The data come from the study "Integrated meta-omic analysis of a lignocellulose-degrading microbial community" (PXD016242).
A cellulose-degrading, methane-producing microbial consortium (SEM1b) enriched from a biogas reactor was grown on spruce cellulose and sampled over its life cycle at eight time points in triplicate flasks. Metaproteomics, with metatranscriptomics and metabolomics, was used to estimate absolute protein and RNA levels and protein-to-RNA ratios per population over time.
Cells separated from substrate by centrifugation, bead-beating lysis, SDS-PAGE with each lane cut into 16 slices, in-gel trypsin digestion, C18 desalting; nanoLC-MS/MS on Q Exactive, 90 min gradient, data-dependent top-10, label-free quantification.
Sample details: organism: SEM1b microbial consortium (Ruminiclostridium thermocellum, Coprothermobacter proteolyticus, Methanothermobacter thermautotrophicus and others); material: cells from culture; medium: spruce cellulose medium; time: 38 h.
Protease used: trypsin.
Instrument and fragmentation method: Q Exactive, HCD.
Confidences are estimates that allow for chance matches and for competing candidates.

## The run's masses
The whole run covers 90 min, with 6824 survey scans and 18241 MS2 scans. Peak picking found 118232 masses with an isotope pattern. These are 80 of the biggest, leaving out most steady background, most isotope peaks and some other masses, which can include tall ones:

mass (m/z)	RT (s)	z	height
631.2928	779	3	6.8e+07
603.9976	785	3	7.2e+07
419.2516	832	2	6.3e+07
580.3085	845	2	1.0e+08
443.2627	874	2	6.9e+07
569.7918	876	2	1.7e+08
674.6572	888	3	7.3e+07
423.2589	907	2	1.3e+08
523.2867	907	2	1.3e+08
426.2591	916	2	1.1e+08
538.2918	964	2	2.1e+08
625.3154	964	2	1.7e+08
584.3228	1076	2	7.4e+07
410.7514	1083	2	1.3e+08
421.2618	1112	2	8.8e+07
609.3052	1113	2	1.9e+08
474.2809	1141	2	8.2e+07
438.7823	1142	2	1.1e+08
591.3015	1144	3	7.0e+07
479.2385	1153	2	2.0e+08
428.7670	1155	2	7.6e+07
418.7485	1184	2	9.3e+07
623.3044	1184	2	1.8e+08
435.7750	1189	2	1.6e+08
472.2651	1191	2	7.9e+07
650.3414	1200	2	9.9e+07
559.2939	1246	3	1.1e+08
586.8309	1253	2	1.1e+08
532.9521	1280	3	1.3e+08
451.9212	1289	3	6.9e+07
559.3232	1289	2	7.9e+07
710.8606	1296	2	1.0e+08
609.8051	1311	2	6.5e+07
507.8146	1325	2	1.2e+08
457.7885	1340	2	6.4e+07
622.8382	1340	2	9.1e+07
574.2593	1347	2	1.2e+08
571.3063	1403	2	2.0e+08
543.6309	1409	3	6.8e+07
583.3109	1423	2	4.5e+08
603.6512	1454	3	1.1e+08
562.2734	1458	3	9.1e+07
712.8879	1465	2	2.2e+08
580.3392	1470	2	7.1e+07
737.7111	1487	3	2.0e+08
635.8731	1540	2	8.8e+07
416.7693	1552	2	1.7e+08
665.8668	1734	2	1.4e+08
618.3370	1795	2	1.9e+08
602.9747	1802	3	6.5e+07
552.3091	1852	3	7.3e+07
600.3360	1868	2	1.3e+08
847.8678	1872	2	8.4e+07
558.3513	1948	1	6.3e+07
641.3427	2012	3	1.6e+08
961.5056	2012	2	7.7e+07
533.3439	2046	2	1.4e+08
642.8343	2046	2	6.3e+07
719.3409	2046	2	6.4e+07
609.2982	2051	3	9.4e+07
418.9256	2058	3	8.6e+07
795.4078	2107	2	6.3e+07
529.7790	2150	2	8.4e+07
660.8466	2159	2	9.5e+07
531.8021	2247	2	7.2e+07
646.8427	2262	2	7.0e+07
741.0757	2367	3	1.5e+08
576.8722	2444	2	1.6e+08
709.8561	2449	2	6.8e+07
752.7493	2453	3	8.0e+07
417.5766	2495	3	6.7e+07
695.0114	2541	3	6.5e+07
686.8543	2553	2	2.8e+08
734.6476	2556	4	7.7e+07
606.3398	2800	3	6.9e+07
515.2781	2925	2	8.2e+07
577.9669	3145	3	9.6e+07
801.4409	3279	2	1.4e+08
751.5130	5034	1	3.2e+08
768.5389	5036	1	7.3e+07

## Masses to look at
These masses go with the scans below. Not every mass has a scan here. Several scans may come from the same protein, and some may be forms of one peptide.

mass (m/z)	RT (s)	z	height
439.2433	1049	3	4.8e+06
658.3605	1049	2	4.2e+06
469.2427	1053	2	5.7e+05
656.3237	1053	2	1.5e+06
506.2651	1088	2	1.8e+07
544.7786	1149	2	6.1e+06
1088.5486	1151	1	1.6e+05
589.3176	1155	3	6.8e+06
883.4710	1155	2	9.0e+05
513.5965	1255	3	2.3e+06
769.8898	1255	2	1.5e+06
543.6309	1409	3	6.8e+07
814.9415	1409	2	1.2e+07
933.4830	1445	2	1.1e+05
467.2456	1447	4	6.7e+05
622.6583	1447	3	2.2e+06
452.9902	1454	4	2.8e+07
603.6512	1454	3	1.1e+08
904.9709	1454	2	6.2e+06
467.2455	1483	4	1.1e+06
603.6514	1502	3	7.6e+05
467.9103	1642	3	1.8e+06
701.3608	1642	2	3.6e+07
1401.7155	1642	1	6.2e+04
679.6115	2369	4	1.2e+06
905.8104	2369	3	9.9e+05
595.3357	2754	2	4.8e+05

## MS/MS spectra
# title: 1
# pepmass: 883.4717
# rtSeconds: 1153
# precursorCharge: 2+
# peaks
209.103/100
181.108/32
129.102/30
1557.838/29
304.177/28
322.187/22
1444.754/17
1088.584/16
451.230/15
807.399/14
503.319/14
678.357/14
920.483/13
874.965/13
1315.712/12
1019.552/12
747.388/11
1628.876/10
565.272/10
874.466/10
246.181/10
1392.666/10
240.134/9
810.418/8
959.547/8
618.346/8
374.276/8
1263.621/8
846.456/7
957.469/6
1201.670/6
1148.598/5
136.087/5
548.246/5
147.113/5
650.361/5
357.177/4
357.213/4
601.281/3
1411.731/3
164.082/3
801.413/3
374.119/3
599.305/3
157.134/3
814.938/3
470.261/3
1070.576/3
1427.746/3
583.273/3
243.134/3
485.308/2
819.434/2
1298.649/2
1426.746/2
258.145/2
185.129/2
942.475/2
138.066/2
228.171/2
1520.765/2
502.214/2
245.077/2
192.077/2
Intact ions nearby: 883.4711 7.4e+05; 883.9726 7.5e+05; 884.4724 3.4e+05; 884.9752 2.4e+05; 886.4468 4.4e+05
Assignment: HAIENIELVEDEKVK
Certainty: very strong, 99%
Source protein: Pyruvate flavodoxin/ferredoxin oxidoreductase domain protein (Cthe_2392, A3DI15, Acetivibrio thermocellus)
Explained peaks:
* 209.10 = b2
* 181.11 = a2
* 129.10 = y1-H2O
* 1557.84 = y13
* 304.18 = b3-H2O
* 322.19 = b3
* 1444.75 = y12
* 1088.58 = y9
* 451.23 = b4
* 807.40 = b7
* 503.32 = y4
* 678.36 = b6
* 920.48 = b8
* 874.97 = precursor-NH3²⁺
* 1315.71 = y11
* 1019.55 = b9
* 747.39 = y6
* 1628.88 = y14
* 565.27 = b5
* 874.47 = precursor-H2O²⁺
* 246.18 = y2
* 1392.67 = b12
* 240.13 = internal EK-H2O
* 810.42 = b14²⁺
* 959.55 = y8
* 618.35 = y5
* 374.28 = y3
* 1263.62 = b11
* 846.46 = y7
* 1201.67 = y10
* 1148.60 = b10
* 548.25 = b5-NH3
* 147.11 = y1
* 650.36 = a6
* 357.18 = internal IEN
* 357.21 = internal EKV
* 801.41 = b14-H2O²⁺
* 374.12 = internal EDE
* 157.13 = internal AI-CO
* 814.94 = y14²⁺
* 470.26 = internal IENI
* 1070.58 = y9-H2O
* 1427.75 = y12-H2O iso1
* 243.13 = internal IE
* 485.31 = y4-H2O
* 1426.75 = y12-H2O
* 258.15 = internal EK
* 185.13 = internal AI
* 228.17 = y2-H2O
* 1520.77 = b13
* 502.21 = internal EDEK
* 245.08 = internal ED

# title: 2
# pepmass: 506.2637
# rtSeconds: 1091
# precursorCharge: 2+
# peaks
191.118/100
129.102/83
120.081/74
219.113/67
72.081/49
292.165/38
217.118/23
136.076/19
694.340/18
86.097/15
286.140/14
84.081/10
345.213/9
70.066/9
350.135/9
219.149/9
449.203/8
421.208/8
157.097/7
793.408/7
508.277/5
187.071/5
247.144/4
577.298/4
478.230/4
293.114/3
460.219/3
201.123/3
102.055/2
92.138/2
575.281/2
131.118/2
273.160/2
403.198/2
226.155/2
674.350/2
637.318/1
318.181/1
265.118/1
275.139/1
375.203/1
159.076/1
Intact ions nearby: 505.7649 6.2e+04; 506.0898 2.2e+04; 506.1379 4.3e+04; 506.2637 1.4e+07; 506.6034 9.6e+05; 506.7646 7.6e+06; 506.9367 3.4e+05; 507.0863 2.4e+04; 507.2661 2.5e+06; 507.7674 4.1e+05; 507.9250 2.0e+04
Assignment: AFVGEYKPT
Certainty: very strong, 99%
Source protein: Pyruvate flavodoxin/ferredoxin oxidoreductase domain protein (Cthe_2392, A3DI15, Acetivibrio thermocellus)
Explained peaks:
* 191.12 = a2
* 129.10 = internal VG-CO
* 120.08 = immonium F
* 219.11 = b2
* 72.08 = immonium V
* 292.17 = internal YK
* 217.12 = y2
* 136.08 = immonium Y
* 694.34 = y6
* 286.14 = internal VGE
* 84.08 = immonium K-NH3
* 345.21 = y3
* 70.07 = immonium P
* 350.14 = internal GEY
* 219.15 = internal FV-CO
* 449.20 = internal VGEY
* 421.21 = internal EYK
* 157.10 = internal VG
* 793.41 = y7
* 508.28 = y4
* 187.07 = internal GE
* 247.14 = internal FV
* 478.23 = internal GEYK
* 293.11 = internal EY
* 102.06 = y1-H2O
* 403.20 = internal EYK-H2O
* 226.16 = internal KP
* 637.32 = y5
* 318.18 = b3
* 265.12 = internal EY-CO
* 375.20 = b4
* 159.08 = internal GE-CO

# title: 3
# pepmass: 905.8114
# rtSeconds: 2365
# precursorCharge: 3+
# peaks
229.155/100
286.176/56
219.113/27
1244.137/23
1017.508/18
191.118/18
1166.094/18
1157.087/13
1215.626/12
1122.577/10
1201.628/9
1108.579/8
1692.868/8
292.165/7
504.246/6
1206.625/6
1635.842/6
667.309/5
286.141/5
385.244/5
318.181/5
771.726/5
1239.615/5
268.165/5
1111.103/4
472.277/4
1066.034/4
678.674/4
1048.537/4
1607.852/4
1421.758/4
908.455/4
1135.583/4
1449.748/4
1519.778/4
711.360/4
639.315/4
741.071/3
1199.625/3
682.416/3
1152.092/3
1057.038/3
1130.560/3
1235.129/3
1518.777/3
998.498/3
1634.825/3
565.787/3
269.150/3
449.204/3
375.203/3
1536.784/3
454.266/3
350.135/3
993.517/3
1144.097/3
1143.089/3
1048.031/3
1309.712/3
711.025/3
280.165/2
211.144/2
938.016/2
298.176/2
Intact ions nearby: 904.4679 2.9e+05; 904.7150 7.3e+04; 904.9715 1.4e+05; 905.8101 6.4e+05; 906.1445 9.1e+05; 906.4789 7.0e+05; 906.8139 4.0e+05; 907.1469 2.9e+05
Relative to scan 2, this peptide measures about 1703.90 Da heavier. Recurring here: that scan's b2, b3 and b4.
Assignment: AFVGEYKPTHYLLDRENPISVGPL
Certainty: very strong, 99%
Source protein: Pyruvate flavodoxin/ferredoxin oxidoreductase domain protein (Cthe_2392, A3DI15, Acetivibrio thermocellus)
Explained peaks:
* 229.16 = y2
* 286.18 = y3
* 219.11 = b2
* 1244.14 = b22²⁺
* 1017.51 = b17²⁺
* 191.12 = a2
* 1166.09 = b20²⁺
* 1157.09 = b20-H2O²⁺
* 1215.63 = b21²⁺
* 1122.58 = b19²⁺
* 292.17 = internal YK
* 504.25 = b5
* 1206.63 = b21-H2O²⁺
* 1635.84 = b14 iso1
* 667.31 = b6
* 286.14 = internal VGE
* 385.24 = y4
* 318.18 = b3
* 268.17 = y3-H2O
* 472.28 = y5
* 1066.03 = b18²⁺
* 639.32 = a6
* 1199.63 = y21²⁺
* 682.42 = y7
* 1057.04 = b18-H2O²⁺
* 1130.56 = b10
* 1235.13 = b22-H2O²⁺
* 1634.83 = b14
* 565.79 = b10²⁺
* 449.20 = internal VGEY
* 375.20 = b4
* 454.27 = y5-H2O
* 350.14 = internal GEY
* 1309.71 = y12
* 280.17 = internal PIS-H2O
* 211.14 = y2-H2O
* 298.18 = internal PIS

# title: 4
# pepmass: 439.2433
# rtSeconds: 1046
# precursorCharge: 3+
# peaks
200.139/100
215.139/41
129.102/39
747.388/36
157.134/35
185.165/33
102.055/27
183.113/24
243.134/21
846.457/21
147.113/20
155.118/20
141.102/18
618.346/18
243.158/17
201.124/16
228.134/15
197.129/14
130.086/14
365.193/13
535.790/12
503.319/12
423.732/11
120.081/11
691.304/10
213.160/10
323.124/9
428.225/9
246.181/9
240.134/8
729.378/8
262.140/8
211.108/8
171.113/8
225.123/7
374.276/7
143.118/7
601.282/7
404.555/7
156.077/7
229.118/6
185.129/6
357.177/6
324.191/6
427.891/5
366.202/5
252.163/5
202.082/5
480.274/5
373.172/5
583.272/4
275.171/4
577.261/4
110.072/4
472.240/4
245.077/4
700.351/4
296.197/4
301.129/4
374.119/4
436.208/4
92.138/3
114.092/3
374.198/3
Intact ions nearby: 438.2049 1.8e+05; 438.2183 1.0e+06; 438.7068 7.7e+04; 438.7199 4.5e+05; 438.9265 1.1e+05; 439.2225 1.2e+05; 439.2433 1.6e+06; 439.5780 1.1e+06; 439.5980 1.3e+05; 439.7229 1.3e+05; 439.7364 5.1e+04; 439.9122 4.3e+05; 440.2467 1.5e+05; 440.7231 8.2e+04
Relative to scan 1, the neutral mass is about 450.22 Da lighter. Shared peaks include that scan's y1, y2, y3, y4, y5, y6 and y7. Moved by the same mass: that scan's b6 to 228.13 (b2 here), b7 to 357.18 (b3 here).
Assignment: NIELVEDEKVK
Certainty: very strong, 99%
Source protein: Pyruvate flavodoxin/ferredoxin oxidoreductase domain protein (Cthe_2392, A3DI15, Acetivibrio thermocellus)
Explained peaks:
* 200.14 = a2
* 215.14 = internal IE-CO
* 129.10 = y1-H2O
* 747.39 = y6
* 185.17 = internal LV-CO
* 102.06 = immonium E
* 243.13 = internal IE
* 846.46 = y7
* 147.11 = y1
* 618.35 = y5
* 243.16 = y4-H2O²⁺
* 201.12 = internal VE-CO
* 228.13 = b2
* 130.09 = y1-NH3
* 365.19 = y6-H2O²⁺
* 535.79 = y9-H2O²⁺
* 503.32 = y4
* 423.73 = y7²⁺
* 213.16 = internal LV
* 246.18 = y2
* 729.38 = y6-H2O
* 211.11 = b2-NH3
* 225.12 = internal IE-H2O
* 374.28 = y3
* 229.12 = internal VE
* 357.18 = b3
* 252.16 = y4²⁺
* 480.27 = y8²⁺
* 373.17 = internal DEK
* 472.24 = internal DEKV
* 245.08 = internal ED
* 374.12 = internal EDE
* 374.20 = y6²⁺

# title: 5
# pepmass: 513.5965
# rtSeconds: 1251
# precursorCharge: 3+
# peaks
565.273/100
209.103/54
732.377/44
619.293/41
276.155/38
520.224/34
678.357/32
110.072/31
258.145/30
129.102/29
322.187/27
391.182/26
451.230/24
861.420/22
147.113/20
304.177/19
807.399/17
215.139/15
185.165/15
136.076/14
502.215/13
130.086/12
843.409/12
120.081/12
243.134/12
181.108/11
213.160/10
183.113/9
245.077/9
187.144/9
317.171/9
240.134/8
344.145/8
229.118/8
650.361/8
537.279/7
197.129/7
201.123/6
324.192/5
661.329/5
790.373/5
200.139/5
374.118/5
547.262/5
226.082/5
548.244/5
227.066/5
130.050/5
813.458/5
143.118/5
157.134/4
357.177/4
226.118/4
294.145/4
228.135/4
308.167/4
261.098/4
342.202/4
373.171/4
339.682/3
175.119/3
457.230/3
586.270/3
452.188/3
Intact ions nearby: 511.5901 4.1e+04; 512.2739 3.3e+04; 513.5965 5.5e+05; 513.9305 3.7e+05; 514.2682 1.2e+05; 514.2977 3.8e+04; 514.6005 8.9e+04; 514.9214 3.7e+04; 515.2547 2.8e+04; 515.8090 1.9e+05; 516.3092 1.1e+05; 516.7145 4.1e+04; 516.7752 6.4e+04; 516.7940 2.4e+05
Relative to scan 1, the neutral mass is about 227.16 Da lighter. Recurring here: that scan's b2, b3, b4, b5, b6, b7 and y1. Shifted by that mass: scan 1's y4 to 276.16 (y2 here), y5 to 391.18 (y3 here), y6 to 520.22 (y4 here), y7 to 619.29 (y5 here), y8 to 732.38 (y6 here).
Assignment: HAIENIELVEDEK
Certainty: very strong, 99%
Source protein: Pyruvate flavodoxin/ferredoxin oxidoreductase domain protein (Cthe_2392, A3DI15, Acetivibrio thermocellus)
Explained peaks:
* 565.27 = b5
* 209.10 = b2
* 732.38 = y6
* 619.29 = y5
* 276.16 = y2
* 520.22 = y4
* 678.36 = b6
* 110.07 = immonium H
* 258.15 = y2-H2O
* 129.10 = y1-H2O
* 322.19 = b3
* 391.18 = y3
* 451.23 = b4
* 861.42 = y7
* 147.11 = y1
* 304.18 = b3-H2O
* 807.40 = b7
* 215.14 = internal IE-CO
* 185.17 = internal LV-CO
* 502.22 = y4-H2O
* 130.09 = y1-NH3
* 843.41 = y7-H2O
* 243.13 = internal IE
* 181.11 = a2
* 213.16 = internal LV
* 245.08 = internal ED
* 344.15 = internal VED
* 229.12 = internal VE
* 650.36 = a6
* 537.28 = a5
* 201.12 = internal VE-CO
* 324.19 = internal ELV-H2O
* 661.33 = b6-NH3
* 790.37 = b7-NH3
* 200.14 = internal NI-CO
* 374.12 = internal EDE
* 547.26 = b5-H2O
* 548.24 = b5-NH3
* 227.07 = internal ED-H2O
* 357.18 = internal IEN
* 226.12 = b4²⁺
* 228.14 = internal NI
* 342.20 = internal ELV
* 373.17 = y3-H2O
* 339.68 = b6²⁺
* 457.23 = internal LVED

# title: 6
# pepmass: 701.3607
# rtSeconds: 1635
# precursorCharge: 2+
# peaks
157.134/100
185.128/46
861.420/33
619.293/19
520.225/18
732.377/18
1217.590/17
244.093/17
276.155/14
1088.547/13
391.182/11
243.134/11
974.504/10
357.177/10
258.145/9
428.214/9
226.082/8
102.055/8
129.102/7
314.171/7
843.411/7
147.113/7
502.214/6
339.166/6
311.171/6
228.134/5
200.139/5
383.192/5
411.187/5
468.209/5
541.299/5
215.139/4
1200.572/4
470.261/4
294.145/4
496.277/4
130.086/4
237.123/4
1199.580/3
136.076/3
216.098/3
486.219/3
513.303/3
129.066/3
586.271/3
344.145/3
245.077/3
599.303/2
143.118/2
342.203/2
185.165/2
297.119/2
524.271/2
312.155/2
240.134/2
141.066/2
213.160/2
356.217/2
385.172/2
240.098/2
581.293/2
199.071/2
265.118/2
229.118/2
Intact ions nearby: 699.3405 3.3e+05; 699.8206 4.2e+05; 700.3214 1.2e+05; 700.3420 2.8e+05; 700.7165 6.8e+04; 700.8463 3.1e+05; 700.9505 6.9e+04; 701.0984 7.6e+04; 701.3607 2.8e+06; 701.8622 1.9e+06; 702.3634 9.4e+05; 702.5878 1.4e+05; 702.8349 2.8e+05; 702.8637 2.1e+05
Relative to scan 5, the neutral mass is about 137.06 Da lighter. Recurring here: scan 5's y1, y2, y3, y4, y5, y6 and y7. Moved by the same mass: that scan's b3 to 185.13 (b2 here), b4 to 314.17 (b3 here), b5 to 428.21 (b4 here), b6 to 541.30 (b5 here).
Assignment: AIENIELVEDEK
Certainty: very strong, 99%
Source protein: Pyruvate flavodoxin/ferredoxin oxidoreductase domain protein (Cthe_2392, A3DI15, Acetivibrio thermocellus)
Explained peaks:
* 157.13 = a2
* 185.13 = b2
* 861.42 = y7
* 619.29 = y5
* 520.23 = y4
* 732.38 = y6
* 1217.59 = y10
* 244.09 = internal EN
* 276.16 = y2
* 1088.55 = y9
* 391.18 = y3
* 243.13 = internal IE
* 974.50 = y8
* 357.18 = internal IEN
* 258.15 = y2-H2O
* 428.21 = b4
* 226.08 = internal EN-H2O
* 102.06 = immonium E
* 129.10 = y1-H2O
* 314.17 = b3
* 843.41 = y7-H2O
* 147.11 = y1
* 502.21 = y4-H2O
* 339.17 = internal IEN-H2O
* 228.13 = internal NI
* 200.14 = internal NI-CO
* 411.19 = b4-NH3
* 541.30 = b5
* 215.14 = internal IE-CO
* 1200.57 = y10-NH3
* 470.26 = internal IENI
* 130.09 = y1-NH3
* 1199.58 = y10-H2O
* 216.10 = internal EN-CO
* 486.22 = internal ENIE
* 513.30 = a5
* 344.15 = internal VED
* 245.08 = internal ED
* 342.20 = internal ELV
* 185.17 = internal LV-CO
* 524.27 = b5-NH3
* 213.16 = internal LV
* 356.22 = internal IEL
* 229.12 = internal VE

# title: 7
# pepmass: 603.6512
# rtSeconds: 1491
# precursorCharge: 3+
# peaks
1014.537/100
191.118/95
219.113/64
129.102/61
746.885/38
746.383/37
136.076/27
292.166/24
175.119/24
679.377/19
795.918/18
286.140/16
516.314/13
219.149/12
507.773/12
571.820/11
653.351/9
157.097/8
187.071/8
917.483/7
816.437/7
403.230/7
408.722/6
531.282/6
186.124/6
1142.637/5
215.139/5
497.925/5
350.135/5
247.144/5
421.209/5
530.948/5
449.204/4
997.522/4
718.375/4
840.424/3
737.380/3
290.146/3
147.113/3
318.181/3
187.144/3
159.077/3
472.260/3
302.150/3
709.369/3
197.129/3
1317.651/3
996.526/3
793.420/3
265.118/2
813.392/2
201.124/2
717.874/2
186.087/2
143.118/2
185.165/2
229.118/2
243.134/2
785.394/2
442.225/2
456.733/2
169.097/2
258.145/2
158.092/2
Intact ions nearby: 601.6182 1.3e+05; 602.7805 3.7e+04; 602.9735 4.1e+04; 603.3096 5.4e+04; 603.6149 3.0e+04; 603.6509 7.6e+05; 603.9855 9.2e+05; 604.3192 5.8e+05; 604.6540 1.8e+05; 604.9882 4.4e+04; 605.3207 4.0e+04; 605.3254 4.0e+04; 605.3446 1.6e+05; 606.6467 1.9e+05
Relative to scan 2, the neutral mass is about 797.42 Da heavier. Recurring here: that scan's b2 and b3. Moved by the same mass: scan 2's y2 to 1014.54 (y8 here), y3 to 1142.64 (y9 here).
Assignment: AFVGEYKPTHYLLDR
Certainty: very strong, 99%
Source protein: Pyruvate flavodoxin/ferredoxin oxidoreductase domain protein (Cthe_2392, A3DI15, Acetivibrio thermocellus)
Explained peaks:
* 1014.54 = y8
* 191.12 = a2
* 219.11 = b2
* 129.10 = internal VG-CO
* 746.89 = y12²⁺ iso1
* 746.38 = y12²⁺
* 136.08 = immonium Y
* 292.17 = internal YK
* 175.12 = y1
* 679.38 = y5
* 795.92 = y13²⁺
* 286.14 = internal VGE
* 516.31 = y4
* 219.15 = internal FV-CO
* 507.77 = y8²⁺
* 571.82 = y9²⁺
* 653.35 = y10²⁺
* 157.10 = internal VG
* 187.07 = internal GE
* 917.48 = y7
* 816.44 = y6
* 403.23 = y3
* 408.72 = y6²⁺
* 531.28 = y13³⁺ iso1
* 1142.64 = y9
* 497.93 = y12³⁺
* 350.14 = internal GEY
* 247.14 = internal FV
* 421.21 = internal EYK
* 530.95 = y13³⁺
* 449.20 = internal VGEY
* 718.38 = y11²⁺ iso1
* 737.38 = y12-H2O²⁺
* 290.15 = y2
* 318.18 = b3
* 159.08 = internal GE-CO
* 996.53 = y8-H2O
* 201.12 = internal LD-CO
* 717.87 = y11²⁺
* 229.12 = internal LD
* 158.09 = y1-NH3

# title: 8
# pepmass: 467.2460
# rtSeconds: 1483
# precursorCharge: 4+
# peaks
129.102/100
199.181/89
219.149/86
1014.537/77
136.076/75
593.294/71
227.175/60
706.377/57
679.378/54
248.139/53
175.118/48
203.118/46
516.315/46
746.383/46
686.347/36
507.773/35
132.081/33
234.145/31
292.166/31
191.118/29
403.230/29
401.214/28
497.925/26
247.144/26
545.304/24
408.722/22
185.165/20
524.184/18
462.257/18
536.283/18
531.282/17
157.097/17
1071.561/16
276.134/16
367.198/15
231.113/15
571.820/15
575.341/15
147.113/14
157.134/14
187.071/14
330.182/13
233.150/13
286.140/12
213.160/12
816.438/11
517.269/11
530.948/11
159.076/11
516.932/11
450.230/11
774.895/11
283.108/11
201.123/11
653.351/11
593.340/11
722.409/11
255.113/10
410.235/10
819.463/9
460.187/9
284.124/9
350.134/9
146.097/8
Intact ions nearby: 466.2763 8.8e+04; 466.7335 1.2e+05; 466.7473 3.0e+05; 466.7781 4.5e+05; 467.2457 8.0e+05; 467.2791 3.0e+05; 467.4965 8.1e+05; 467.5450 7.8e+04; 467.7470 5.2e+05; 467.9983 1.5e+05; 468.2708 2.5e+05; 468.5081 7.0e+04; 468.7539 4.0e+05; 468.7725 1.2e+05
Compared with scan 7, this peptide measures about 57.02 Da heavier. Recurring here: scan 7's y6²⁺, y8, y8²⁺, y9²⁺, y10²⁺, y12²⁺, y12³⁺ and y13³⁺. Shifted by that mass: that scan's b2 to 276.13.
Assignment: [+57.0215]-AFVGEYKPTHYLLDR
Certainty: moderate, 75%
Source protein: Pyruvate flavodoxin/ferredoxin oxidoreductase domain protein (Cthe_2392, A3DI15, Acetivibrio thermocellus), if the peptide is right
Explained peaks:
* 1014.54 = y8
* 136.08 = immonium Y
* 679.38 = y5
* 248.14 = a2
* 175.12 = y1
* 516.32 = y4
* 746.38 = y12²⁺
* 507.77 = y8²⁺
* 403.23 = y3
* 497.93 = y12³⁺
* 408.72 = y6²⁺
* 531.28 = y13³⁺ iso1
* 276.13 = b2
* 571.82 = y9²⁺
* 286.14 = internal VGE
* 816.44 = y6
* 530.95 = y13³⁺
* 653.35 = y10²⁺
* 350.13 = internal GEY

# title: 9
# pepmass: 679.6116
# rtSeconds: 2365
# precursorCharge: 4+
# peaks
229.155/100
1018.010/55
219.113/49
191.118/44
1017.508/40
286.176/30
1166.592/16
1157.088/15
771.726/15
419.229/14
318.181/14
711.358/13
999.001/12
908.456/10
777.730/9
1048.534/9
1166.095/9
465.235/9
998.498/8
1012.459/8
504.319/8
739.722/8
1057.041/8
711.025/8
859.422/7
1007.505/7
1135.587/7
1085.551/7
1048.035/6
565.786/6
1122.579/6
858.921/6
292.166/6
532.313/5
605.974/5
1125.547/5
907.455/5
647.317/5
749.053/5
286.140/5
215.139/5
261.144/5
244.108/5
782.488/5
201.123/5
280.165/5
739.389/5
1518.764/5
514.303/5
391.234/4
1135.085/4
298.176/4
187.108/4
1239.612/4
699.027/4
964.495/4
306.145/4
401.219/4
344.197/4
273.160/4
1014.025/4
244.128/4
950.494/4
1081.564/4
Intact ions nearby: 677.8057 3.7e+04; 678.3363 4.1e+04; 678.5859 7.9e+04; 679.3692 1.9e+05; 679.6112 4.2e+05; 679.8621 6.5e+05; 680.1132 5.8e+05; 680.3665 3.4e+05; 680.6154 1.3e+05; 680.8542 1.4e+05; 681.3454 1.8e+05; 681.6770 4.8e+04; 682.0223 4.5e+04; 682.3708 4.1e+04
Same neutral mass as scan 3, at another charge and at about the same time. Shared peaks include scan 3's b2, b3, b10²⁺, b17²⁺, b19²⁺, b20²⁺, y2 and y3.
Assignment: AFVGEYKPTHYLLDRENPISVGPL
Certainty: strong, 90%
Source protein: Pyruvate flavodoxin/ferredoxin oxidoreductase domain protein (Cthe_2392, A3DI15, Acetivibrio thermocellus)
Explained peaks:
* 229.16 = y2
* 1018.01 = b17²⁺ iso1
* 219.11 = b2
* 191.12 = a2
* 1017.51 = b17²⁺
* 286.18 = y3
* 1166.59 = b20²⁺ iso1
* 1157.09 = b20-H2O²⁺
* 318.18 = b3
* 711.36 = b18³⁺ iso1
* 777.73 = b20³⁺
* 1166.10 = b20²⁺
* 711.03 = b18³⁺
* 565.79 = b10²⁺
* 1122.58 = b19²⁺
* 292.17 = internal YK
* 647.32 = b11²⁺
* 286.14 = internal VGE
* 201.12 = internal IS
* 280.17 = internal PIS-H2O
* 298.18 = internal PIS
* 187.11 = internal SV
* 244.13 = internal SVG

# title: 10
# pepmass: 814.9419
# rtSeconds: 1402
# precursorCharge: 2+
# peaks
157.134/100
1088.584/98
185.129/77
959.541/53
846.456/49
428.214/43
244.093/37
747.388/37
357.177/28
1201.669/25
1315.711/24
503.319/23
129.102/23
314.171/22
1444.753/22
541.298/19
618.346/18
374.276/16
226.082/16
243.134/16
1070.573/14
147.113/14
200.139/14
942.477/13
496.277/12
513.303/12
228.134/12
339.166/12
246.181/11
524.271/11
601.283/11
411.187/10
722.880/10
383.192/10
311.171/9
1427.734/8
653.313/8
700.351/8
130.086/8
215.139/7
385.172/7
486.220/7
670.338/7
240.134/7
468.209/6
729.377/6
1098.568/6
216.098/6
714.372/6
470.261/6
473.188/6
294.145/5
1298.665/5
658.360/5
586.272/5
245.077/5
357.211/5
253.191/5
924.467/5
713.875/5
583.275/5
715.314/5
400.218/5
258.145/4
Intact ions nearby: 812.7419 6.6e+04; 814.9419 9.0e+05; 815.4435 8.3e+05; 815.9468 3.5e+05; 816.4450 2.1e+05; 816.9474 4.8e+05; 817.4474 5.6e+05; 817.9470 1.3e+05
Relative to scan 1, the neutral mass is about 137.06 Da lighter. Recurring here: that scan's y5, y6, y7, y8, y9, y10, y11 and y12. Moved by the same mass: that scan's b3 to 185.13 (b2 here), b4 to 314.17 (b3 here), b5 to 428.21 (b4 here), b6 to 541.30 (b5 here), b7 to 670.34 (b6 here).
Assignment: AIENIELVEDEKVK
Certainty: very strong, 99%
Source protein: Pyruvate flavodoxin/ferredoxin oxidoreductase domain protein (Cthe_2392, A3DI15, Acetivibrio thermocellus)
Explained peaks:
* 157.13 = a2
* 1088.58 = y9
* 185.13 = b2
* 959.54 = y8
* 846.46 = y7
* 428.21 = b4
* 244.09 = internal EN
* 747.39 = y6
* 357.18 = internal IEN
* 1201.67 = y10
* 1315.71 = y11
* 503.32 = y4
* 129.10 = y1-H2O
* 314.17 = b3
* 1444.75 = y12
* 541.30 = b5
* 618.35 = y5
* 374.28 = y3
* 226.08 = internal EN-H2O
* 243.13 = internal IE
* 1070.57 = y9-H2O
* 147.11 = y1
* 200.14 = internal NI-CO
* 513.30 = a5
* 228.13 = internal NI
* 339.17 = internal IEN-H2O
* 246.18 = y2
* 524.27 = b5-NH3
* 411.19 = b4-NH3
* 722.88 = y12²⁺
* 1427.73 = y12-NH3
* 653.31 = b6-NH3
* 130.09 = y1-NH3
* 215.14 = internal IE-CO
* 486.22 = internal ENIE
* 670.34 = b6
* 240.13 = internal EK-H2O
* 729.38 = y6-H2O
* 216.10 = internal EN-CO
* 714.37 = y12-NH3²⁺
* 470.26 = internal IENI
* 473.19 = internal VEDE
* 658.36 = y11²⁺
* 245.08 = internal ED
* 357.21 = internal EKV
* 713.88 = y12-H2O²⁺
* 400.22 = a4
* 258.15 = internal EK

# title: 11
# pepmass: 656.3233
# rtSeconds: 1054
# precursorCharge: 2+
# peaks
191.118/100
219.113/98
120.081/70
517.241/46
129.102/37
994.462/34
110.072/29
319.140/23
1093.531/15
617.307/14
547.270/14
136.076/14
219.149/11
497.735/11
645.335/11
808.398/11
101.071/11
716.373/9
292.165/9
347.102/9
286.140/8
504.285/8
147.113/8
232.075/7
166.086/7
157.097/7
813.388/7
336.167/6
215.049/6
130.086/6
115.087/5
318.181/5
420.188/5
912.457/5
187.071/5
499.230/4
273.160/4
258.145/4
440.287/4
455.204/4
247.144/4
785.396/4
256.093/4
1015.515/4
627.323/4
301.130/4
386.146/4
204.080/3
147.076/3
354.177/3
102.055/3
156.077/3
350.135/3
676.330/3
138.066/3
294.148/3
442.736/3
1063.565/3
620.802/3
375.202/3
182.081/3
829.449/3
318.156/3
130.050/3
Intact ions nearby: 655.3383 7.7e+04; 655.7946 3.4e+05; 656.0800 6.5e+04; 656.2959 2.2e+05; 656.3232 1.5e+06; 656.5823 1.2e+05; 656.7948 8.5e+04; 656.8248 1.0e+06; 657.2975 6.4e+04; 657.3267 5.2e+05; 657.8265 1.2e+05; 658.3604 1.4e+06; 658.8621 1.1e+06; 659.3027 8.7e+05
Compared with scan 2, this peptide measures about 300.12 Da heavier. Recurring here: scan 2's b2, b3 and b4. Shifted by that mass: that scan's y2 to 517.24 (y4 here), y3 to 645.34 (y5 here), y4 to 808.40 (y6 here), y6 to 994.46 (y8 here), y7 to 1093.53 (y9 here).
Assignment: AFVGEYKPTHY
Certainty: very strong, 99%
Source protein: Pyruvate flavodoxin/ferredoxin oxidoreductase domain protein (Cthe_2392, A3DI15, Acetivibrio thermocellus)
Explained peaks:
* 191.12 = a2
* 219.11 = b2
* 120.08 = immonium F
* 517.24 = y4
* 129.10 = internal VG-CO
* 994.46 = y8
* 110.07 = immonium H
* 319.14 = y2
* 1093.53 = y9
* 547.27 = y9²⁺
* 136.08 = immonium Y
* 219.15 = internal FV-CO
* 497.74 = y8²⁺
* 645.34 = y5
* 808.40 = y6
* 292.17 = internal YK
* 286.14 = internal VGE
* 157.10 = internal VG
* 336.17 = internal PTH
* 318.18 = b3
* 420.19 = y3
* 187.07 = internal GE
* 499.23 = y4-H2O
* 247.14 = internal FV
* 627.32 = y5-H2O
* 301.13 = y2-H2O
* 102.06 = immonium E
* 350.14 = internal GEY
* 620.80 = y10²⁺
* 375.20 = b4
* 182.08 = y1
* 318.16 = internal PTH-H2O

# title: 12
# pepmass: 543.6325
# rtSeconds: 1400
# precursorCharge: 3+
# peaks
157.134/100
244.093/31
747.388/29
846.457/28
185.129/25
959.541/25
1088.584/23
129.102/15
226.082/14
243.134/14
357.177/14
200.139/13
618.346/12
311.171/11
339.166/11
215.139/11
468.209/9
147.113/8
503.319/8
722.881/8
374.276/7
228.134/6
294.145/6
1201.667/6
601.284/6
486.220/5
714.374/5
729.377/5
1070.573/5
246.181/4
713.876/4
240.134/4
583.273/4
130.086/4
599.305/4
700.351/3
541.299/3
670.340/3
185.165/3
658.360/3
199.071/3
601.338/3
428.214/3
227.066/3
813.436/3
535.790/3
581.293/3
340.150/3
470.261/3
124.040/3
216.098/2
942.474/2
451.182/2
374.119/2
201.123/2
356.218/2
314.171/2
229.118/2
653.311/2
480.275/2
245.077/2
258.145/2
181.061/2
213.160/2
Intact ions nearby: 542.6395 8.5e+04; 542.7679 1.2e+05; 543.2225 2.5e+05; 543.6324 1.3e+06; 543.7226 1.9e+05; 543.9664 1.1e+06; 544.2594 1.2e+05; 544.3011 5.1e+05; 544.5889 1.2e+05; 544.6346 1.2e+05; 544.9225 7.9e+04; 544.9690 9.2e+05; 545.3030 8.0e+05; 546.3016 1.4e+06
The same neutral mass as scan 10, at another charge and at about the same time. Shared peaks include that scan's y5, y6, y7, y8, y9, y10, y11²⁺ and y12²⁺.
Assignment: AIENIELVEDEKVK
Certainty: very strong, 99%
Source protein: Pyruvate flavodoxin/ferredoxin oxidoreductase domain protein (Cthe_2392, A3DI15, Acetivibrio thermocellus)
Explained peaks:
* 157.13 = a2
* 244.09 = internal EN
* 747.39 = y6
* 846.46 = y7
* 185.13 = b2
* 959.54 = y8
* 1088.58 = y9
* 129.10 = y1-H2O
* 226.08 = internal EN-H2O
* 243.13 = internal IE
* 357.18 = internal IEN
* 200.14 = internal NI-CO
* 618.35 = y5
* 339.17 = internal IEN-H2O
* 215.14 = internal IE-CO
* 147.11 = y1
* 503.32 = y4
* 722.88 = y12²⁺
* 374.28 = y3
* 228.13 = internal NI
* 1201.67 = y10
* 486.22 = internal ENIE
* 714.37 = y12-H2O²⁺ iso1
* 729.38 = y6-H2O
* 1070.57 = y9-H2O
* 246.18 = y2
* 713.88 = y12-H2O²⁺
* 240.13 = internal EK-H2O
* 130.09 = y1-NH3
* 541.30 = b5
* 670.34 = b6
* 185.17 = internal LV-CO
* 658.36 = y11²⁺
* 601.34 = y10²⁺
* 428.21 = b4
* 227.07 = internal ED-H2O
* 535.79 = y9-H2O²⁺
* 470.26 = internal IENI
* 216.10 = internal EN-CO
* 374.12 = internal EDE
* 201.12 = internal VE-CO
* 356.22 = internal IEL
* 314.17 = b3
* 229.12 = internal VE
* 653.31 = b6-NH3
* 480.28 = y8²⁺
* 245.08 = internal ED
* 258.15 = internal EK
* 213.16 = internal LV

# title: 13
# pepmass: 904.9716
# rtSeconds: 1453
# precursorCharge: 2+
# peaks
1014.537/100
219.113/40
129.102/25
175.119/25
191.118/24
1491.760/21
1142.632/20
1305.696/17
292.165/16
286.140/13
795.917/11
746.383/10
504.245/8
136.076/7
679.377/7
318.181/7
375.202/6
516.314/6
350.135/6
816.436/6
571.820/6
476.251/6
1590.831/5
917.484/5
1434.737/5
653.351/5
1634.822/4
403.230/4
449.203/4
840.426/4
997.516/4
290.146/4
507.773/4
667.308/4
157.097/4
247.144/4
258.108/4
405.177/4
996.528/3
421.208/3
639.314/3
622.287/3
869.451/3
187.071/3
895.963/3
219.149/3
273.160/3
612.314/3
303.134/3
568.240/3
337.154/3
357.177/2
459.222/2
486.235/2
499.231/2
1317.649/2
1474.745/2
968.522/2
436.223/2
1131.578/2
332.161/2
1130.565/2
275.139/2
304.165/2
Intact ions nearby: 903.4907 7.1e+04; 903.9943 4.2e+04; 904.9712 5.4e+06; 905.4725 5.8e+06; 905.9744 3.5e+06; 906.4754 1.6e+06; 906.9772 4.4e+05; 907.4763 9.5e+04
The same neutral mass as scan 7, in a different charge state. The peaks in common include that scan's y7, y8, y8²⁺, y9, y9²⁺, y10²⁺, y12²⁺ and y13²⁺.
Assignment: AFVGEYKPTHYLLDR
Certainty: very strong, 99%
Source protein: Pyruvate flavodoxin/ferredoxin oxidoreductase domain protein (Cthe_2392, A3DI15, Acetivibrio thermocellus)
Explained peaks:
* 1014.54 = y8
* 219.11 = b2
* 129.10 = internal VG-CO
* 175.12 = y1
* 191.12 = a2
* 1491.76 = y12
* 1142.63 = y9
* 1305.70 = y10
* 292.17 = internal YK
* 286.14 = internal VGE
* 795.92 = y13²⁺
* 746.38 = y12²⁺
* 504.25 = b5
* 136.08 = immonium Y
* 679.38 = y5
* 318.18 = b3
* 375.20 = b4
* 516.31 = y4
* 350.14 = internal GEY
* 816.44 = y6
* 571.82 = y9²⁺
* 476.25 = a5
* 1590.83 = y13
* 917.48 = y7
* 1434.74 = y11
* 653.35 = y10²⁺
* 1634.82 = b14
* 403.23 = y3
* 449.20 = internal VGEY
* 997.52 = y8-NH3
* 290.15 = y2
* 507.77 = y8²⁺
* 667.31 = b6
* 157.10 = internal VG
* 247.14 = internal FV
* 996.53 = y8-H2O
* 421.21 = internal EYK
* 639.31 = a6
* 869.45 = y14²⁺
* 187.07 = internal GE
* 895.96 = precursor-H2O²⁺
* 219.15 = internal FV-CO
* 612.31 = internal PTHYL
* 486.24 = b5-H2O
* 499.23 = internal PTHY
* 1474.75 = y12-NH3
* 1130.57 = b10
* 304.17 = internal FVG

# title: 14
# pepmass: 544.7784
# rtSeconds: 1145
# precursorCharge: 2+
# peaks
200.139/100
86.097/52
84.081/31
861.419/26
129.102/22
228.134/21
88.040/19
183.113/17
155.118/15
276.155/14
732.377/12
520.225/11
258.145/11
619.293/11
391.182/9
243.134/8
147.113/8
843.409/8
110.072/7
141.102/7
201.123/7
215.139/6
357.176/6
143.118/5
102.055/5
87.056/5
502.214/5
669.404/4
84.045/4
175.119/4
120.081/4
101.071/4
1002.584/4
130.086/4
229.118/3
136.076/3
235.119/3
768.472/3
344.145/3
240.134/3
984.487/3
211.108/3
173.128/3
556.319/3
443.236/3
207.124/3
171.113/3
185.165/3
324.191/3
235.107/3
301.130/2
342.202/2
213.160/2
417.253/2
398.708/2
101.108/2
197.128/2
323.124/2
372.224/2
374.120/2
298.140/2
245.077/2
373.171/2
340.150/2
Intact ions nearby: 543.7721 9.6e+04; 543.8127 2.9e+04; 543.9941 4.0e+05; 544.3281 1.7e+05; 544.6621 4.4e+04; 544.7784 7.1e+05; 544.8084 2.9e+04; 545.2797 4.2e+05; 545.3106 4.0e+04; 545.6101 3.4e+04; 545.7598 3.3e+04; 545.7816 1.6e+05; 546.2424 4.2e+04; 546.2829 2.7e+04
Relative to scan 4, the neutral mass is about 227.17 Da lighter. Recurring here: that scan's b2, b3 and y1. Moved by the same mass: that scan's y4 to 276.16 (y2 here), y5 to 391.18 (y3 here), y6 to 520.23 (y4 here), y7 to 619.29 (y5 here).
Assignment: NIELVEDEK
Certainty: very strong, 99%
Source protein: Pyruvate flavodoxin/ferredoxin oxidoreductase domain protein (Cthe_2392, A3DI15, Acetivibrio thermocellus)
Explained peaks:
* 200.14 = a2
* 86.10 = immonium L/I
* 84.08 = immonium K-NH3
* 861.42 = y7
* 129.10 = y1-H2O
* 228.13 = b2
* 88.04 = immonium D
* 276.16 = y2
* 732.38 = y6
* 520.23 = y4
* 258.15 = y2-H2O
* 619.29 = y5
* 391.18 = y3
* 243.13 = internal IE
* 147.11 = y1
* 843.41 = y7-H2O
* 201.12 = internal VE-CO
* 215.14 = internal IE-CO
* 357.18 = b3
* 102.06 = immonium E
* 87.06 = a1
* 502.21 = y4-H2O
* 84.05 = immonium E-H2O
* 130.09 = y1-NH3
* 229.12 = internal VE
* 344.15 = internal VED
* 211.11 = b2-NH3
* 185.17 = internal LV-CO
* 324.19 = internal ELV-H2O
* 342.20 = internal ELV
* 213.16 = internal LV
* 101.11 = immonium K
* 374.12 = internal EDE
* 245.08 = internal ED
* 373.17 = y3-H2O
* 340.15 = b3-NH3

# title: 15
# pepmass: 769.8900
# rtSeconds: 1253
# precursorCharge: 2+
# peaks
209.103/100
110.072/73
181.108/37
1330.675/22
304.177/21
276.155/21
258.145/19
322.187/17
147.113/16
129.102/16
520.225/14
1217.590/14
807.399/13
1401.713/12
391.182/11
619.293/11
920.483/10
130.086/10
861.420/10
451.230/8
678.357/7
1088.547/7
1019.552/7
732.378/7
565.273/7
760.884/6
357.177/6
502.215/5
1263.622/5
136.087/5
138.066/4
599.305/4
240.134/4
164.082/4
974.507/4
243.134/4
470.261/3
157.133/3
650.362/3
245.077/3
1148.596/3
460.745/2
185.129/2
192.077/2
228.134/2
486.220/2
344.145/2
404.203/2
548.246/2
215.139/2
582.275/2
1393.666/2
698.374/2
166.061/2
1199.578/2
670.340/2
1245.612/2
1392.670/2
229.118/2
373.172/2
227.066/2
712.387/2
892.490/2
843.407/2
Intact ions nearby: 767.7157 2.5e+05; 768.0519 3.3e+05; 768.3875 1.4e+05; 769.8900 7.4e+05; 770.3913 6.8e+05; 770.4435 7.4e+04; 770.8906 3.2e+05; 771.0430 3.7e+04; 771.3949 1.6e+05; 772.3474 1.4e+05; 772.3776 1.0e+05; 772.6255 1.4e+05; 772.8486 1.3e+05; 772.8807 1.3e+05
Same neutral mass as scan 5, in a different charge state and at about the same time. Shared peaks include scan 5's b7, y1, y2, y3, y4, y5, y6 and y7.
Assignment: HAIENIELVEDEK
Certainty: very strong, 99%
Source protein: Pyruvate flavodoxin/ferredoxin oxidoreductase domain protein (Cthe_2392, A3DI15, Acetivibrio thermocellus)
Explained peaks:
* 209.10 = b2
* 110.07 = immonium H
* 181.11 = a2
* 1330.68 = y11
* 304.18 = b3-H2O
* 276.16 = y2
* 258.15 = y2-H2O
* 322.19 = b3
* 147.11 = y1
* 129.10 = y1-H2O
* 520.23 = y4
* 1217.59 = y10
* 807.40 = b7
* 1401.71 = y12
* 391.18 = y3
* 619.29 = y5
* 920.48 = b8
* 130.09 = y1-NH3
* 861.42 = y7
* 451.23 = b4
* 678.36 = b6
* 1088.55 = y9
* 1019.55 = b9
* 732.38 = y6
* 565.27 = b5
* 760.88 = precursor-H2O²⁺
* 357.18 = internal IEN
* 502.22 = y4-H2O
* 1263.62 = b11
* 974.51 = y8
* 243.13 = internal IE
* 470.26 = internal IENI
* 157.13 = internal AI-CO
* 650.36 = a6
* 245.08 = internal ED
* 1148.60 = b10
* 460.75 = b8²⁺
* 185.13 = internal AI
* 228.13 = internal NI
* 486.22 = internal ENIE
* 344.15 = internal VED
* 404.20 = b7²⁺
* 548.25 = b5-NH3
* 215.14 = internal IE-CO
* 1393.67 = b12 iso1
* 1199.58 = y10-H2O
* 1245.61 = b11-H2O
* 1392.67 = b12
* 229.12 = internal VE
* 373.17 = y3-H2O
* 227.07 = internal ED-H2O
* 892.49 = a8
* 843.41 = y7-H2O

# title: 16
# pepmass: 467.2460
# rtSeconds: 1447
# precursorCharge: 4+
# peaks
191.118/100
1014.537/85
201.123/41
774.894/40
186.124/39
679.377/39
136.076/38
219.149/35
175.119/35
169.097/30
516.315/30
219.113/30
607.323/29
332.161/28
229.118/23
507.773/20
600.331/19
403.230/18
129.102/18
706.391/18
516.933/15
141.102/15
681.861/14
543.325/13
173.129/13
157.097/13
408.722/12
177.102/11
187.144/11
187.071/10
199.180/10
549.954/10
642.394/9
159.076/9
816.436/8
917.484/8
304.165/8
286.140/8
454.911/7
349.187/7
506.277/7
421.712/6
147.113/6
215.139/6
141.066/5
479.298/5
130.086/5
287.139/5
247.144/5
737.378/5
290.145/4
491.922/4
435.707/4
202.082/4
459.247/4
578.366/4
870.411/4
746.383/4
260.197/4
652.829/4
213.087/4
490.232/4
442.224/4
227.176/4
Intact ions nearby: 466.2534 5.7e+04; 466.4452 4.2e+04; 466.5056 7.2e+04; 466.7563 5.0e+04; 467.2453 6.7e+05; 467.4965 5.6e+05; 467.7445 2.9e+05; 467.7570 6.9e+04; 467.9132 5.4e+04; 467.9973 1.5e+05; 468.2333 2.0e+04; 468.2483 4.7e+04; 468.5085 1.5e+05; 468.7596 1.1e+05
Against scan 7, this peptide measures about 57.02 Da heavier. Recurring here: scan 7's y3, y4, y5, y6, y6²⁺, y7, y8 and y8²⁺. Shifted by that mass, divided by the ion's charge: that scan's y9²⁺ to 600.33, y10²⁺ to 681.86, y11²⁺ to 746.38, y12²⁺ to 774.89, y12³⁺ to 516.93.
Assignment: AFVGEYK[+57.0215]PTHYLLDR
Certainty: strong, 90%
Source protein: Pyruvate flavodoxin/ferredoxin oxidoreductase domain protein (Cthe_2392, A3DI15, Acetivibrio thermocellus)
Explained peaks:
* 191.12 = a2
* 1014.54 = y8
* 201.12 = internal LD-CO
* 774.89 = y12²⁺
* 679.38 = y5
* 136.08 = immonium Y
* 219.15 = internal FV-CO
* 175.12 = y1
* 516.32 = y4
* 219.11 = b2
* 229.12 = internal LD
* 507.77 = y8²⁺
* 600.33 = y9²⁺
* 403.23 = y3
* 129.10 = internal VG-CO
* 516.93 = y12³⁺
* 681.86 = y10²⁺
* 157.10 = internal VG
* 408.72 = y6²⁺
* 187.07 = internal GE
* 199.18 = internal LL-CO
* 549.95 = y13³⁺
* 159.08 = internal GE-CO
* 816.44 = y6
* 917.48 = y7
* 304.17 = internal FVG
* 286.14 = internal VGE
* 454.91 = y10³⁺
* 349.19 = internal YK[+57.0215]
* 247.14 = internal FV
* 737.38 = y11-H2O²⁺
* 290.15 = y2
* 459.25 = y7²⁺
* 746.38 = y11²⁺
* 227.18 = internal LL

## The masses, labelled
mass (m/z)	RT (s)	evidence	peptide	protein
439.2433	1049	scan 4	NIELVEDEKVK	Pyruvate flavodoxin/ferredoxin oxidoreductase domain protein (A3DI15)
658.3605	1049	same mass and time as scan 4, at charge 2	NIELVEDEKVK	Pyruvate flavodoxin/ferredoxin oxidoreductase domain protein (A3DI15)
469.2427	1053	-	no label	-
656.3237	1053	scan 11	AFVGEYKPTHY	Pyruvate flavodoxin/ferredoxin oxidoreductase domain protein (A3DI15)
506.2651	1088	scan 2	AFVGEYKPT	Pyruvate flavodoxin/ferredoxin oxidoreductase domain protein (A3DI15)
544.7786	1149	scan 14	NIELVEDEK	Pyruvate flavodoxin/ferredoxin oxidoreductase domain protein (A3DI15)
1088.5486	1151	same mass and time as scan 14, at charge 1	NIELVEDEK	Pyruvate flavodoxin/ferredoxin oxidoreductase domain protein (A3DI15)
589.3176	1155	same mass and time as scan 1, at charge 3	HAIENIELVEDEKVK	Pyruvate flavodoxin/ferredoxin oxidoreductase domain protein (A3DI15)
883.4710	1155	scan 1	HAIENIELVEDEKVK	Pyruvate flavodoxin/ferredoxin oxidoreductase domain protein (A3DI15)
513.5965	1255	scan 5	HAIENIELVEDEK	Pyruvate flavodoxin/ferredoxin oxidoreductase domain protein (A3DI15)
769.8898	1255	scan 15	HAIENIELVEDEK	Pyruvate flavodoxin/ferredoxin oxidoreductase domain protein (A3DI15)
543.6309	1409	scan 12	AIENIELVEDEKVK	Pyruvate flavodoxin/ferredoxin oxidoreductase domain protein (A3DI15)
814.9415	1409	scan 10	AIENIELVEDEKVK	Pyruvate flavodoxin/ferredoxin oxidoreductase domain protein (A3DI15)
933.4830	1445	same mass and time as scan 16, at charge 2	AFVGEYK[+57.0215]PTHYLLDR	Pyruvate flavodoxin/ferredoxin oxidoreductase domain protein (A3DI15)
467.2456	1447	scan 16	AFVGEYK[+57.0215]PTHYLLDR	Pyruvate flavodoxin/ferredoxin oxidoreductase domain protein (A3DI15)
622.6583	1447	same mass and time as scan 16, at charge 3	AFVGEYK[+57.0215]PTHYLLDR	Pyruvate flavodoxin/ferredoxin oxidoreductase domain protein (A3DI15)
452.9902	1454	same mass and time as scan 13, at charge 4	AFVGEYKPTHYLLDR	Pyruvate flavodoxin/ferredoxin oxidoreductase domain protein (A3DI15)
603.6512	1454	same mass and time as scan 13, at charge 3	AFVGEYKPTHYLLDR	Pyruvate flavodoxin/ferredoxin oxidoreductase domain protein (A3DI15)
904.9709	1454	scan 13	AFVGEYKPTHYLLDR	Pyruvate flavodoxin/ferredoxin oxidoreductase domain protein (A3DI15)
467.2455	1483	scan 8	[+57.0215]-AFVGEYKPTHYLLDR (uncertain)	Pyruvate flavodoxin/ferredoxin oxidoreductase domain protein (A3DI15), if the peptide is right
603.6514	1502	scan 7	AFVGEYKPTHYLLDR	Pyruvate flavodoxin/ferredoxin oxidoreductase domain protein (A3DI15)
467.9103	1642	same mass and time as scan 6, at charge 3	AIENIELVEDEK	Pyruvate flavodoxin/ferredoxin oxidoreductase domain protein (A3DI15)
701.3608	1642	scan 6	AIENIELVEDEK	Pyruvate flavodoxin/ferredoxin oxidoreductase domain protein (A3DI15)
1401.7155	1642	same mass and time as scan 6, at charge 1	AIENIELVEDEK	Pyruvate flavodoxin/ferredoxin oxidoreductase domain protein (A3DI15)
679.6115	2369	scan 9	AFVGEYKPTHYLLDRENPISVGPL	Pyruvate flavodoxin/ferredoxin oxidoreductase domain protein (A3DI15)
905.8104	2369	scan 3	AFVGEYKPTHYLLDRENPISVGPL	Pyruvate flavodoxin/ferredoxin oxidoreductase domain protein (A3DI15)
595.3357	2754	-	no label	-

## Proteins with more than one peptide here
- Scans 1, 2, 3, 4, 5, 6, 7, 9, 10, 11, 12, 13, 14, 15 and 16: 10 peptides of Pyruvate flavodoxin/ferredoxin oxidoreductase domain protein (Cthe_2392, A3DI15, Acetivibrio thermocellus). These scans cover residues 174-212 of its 394 residues. Scan 8 may belong here too.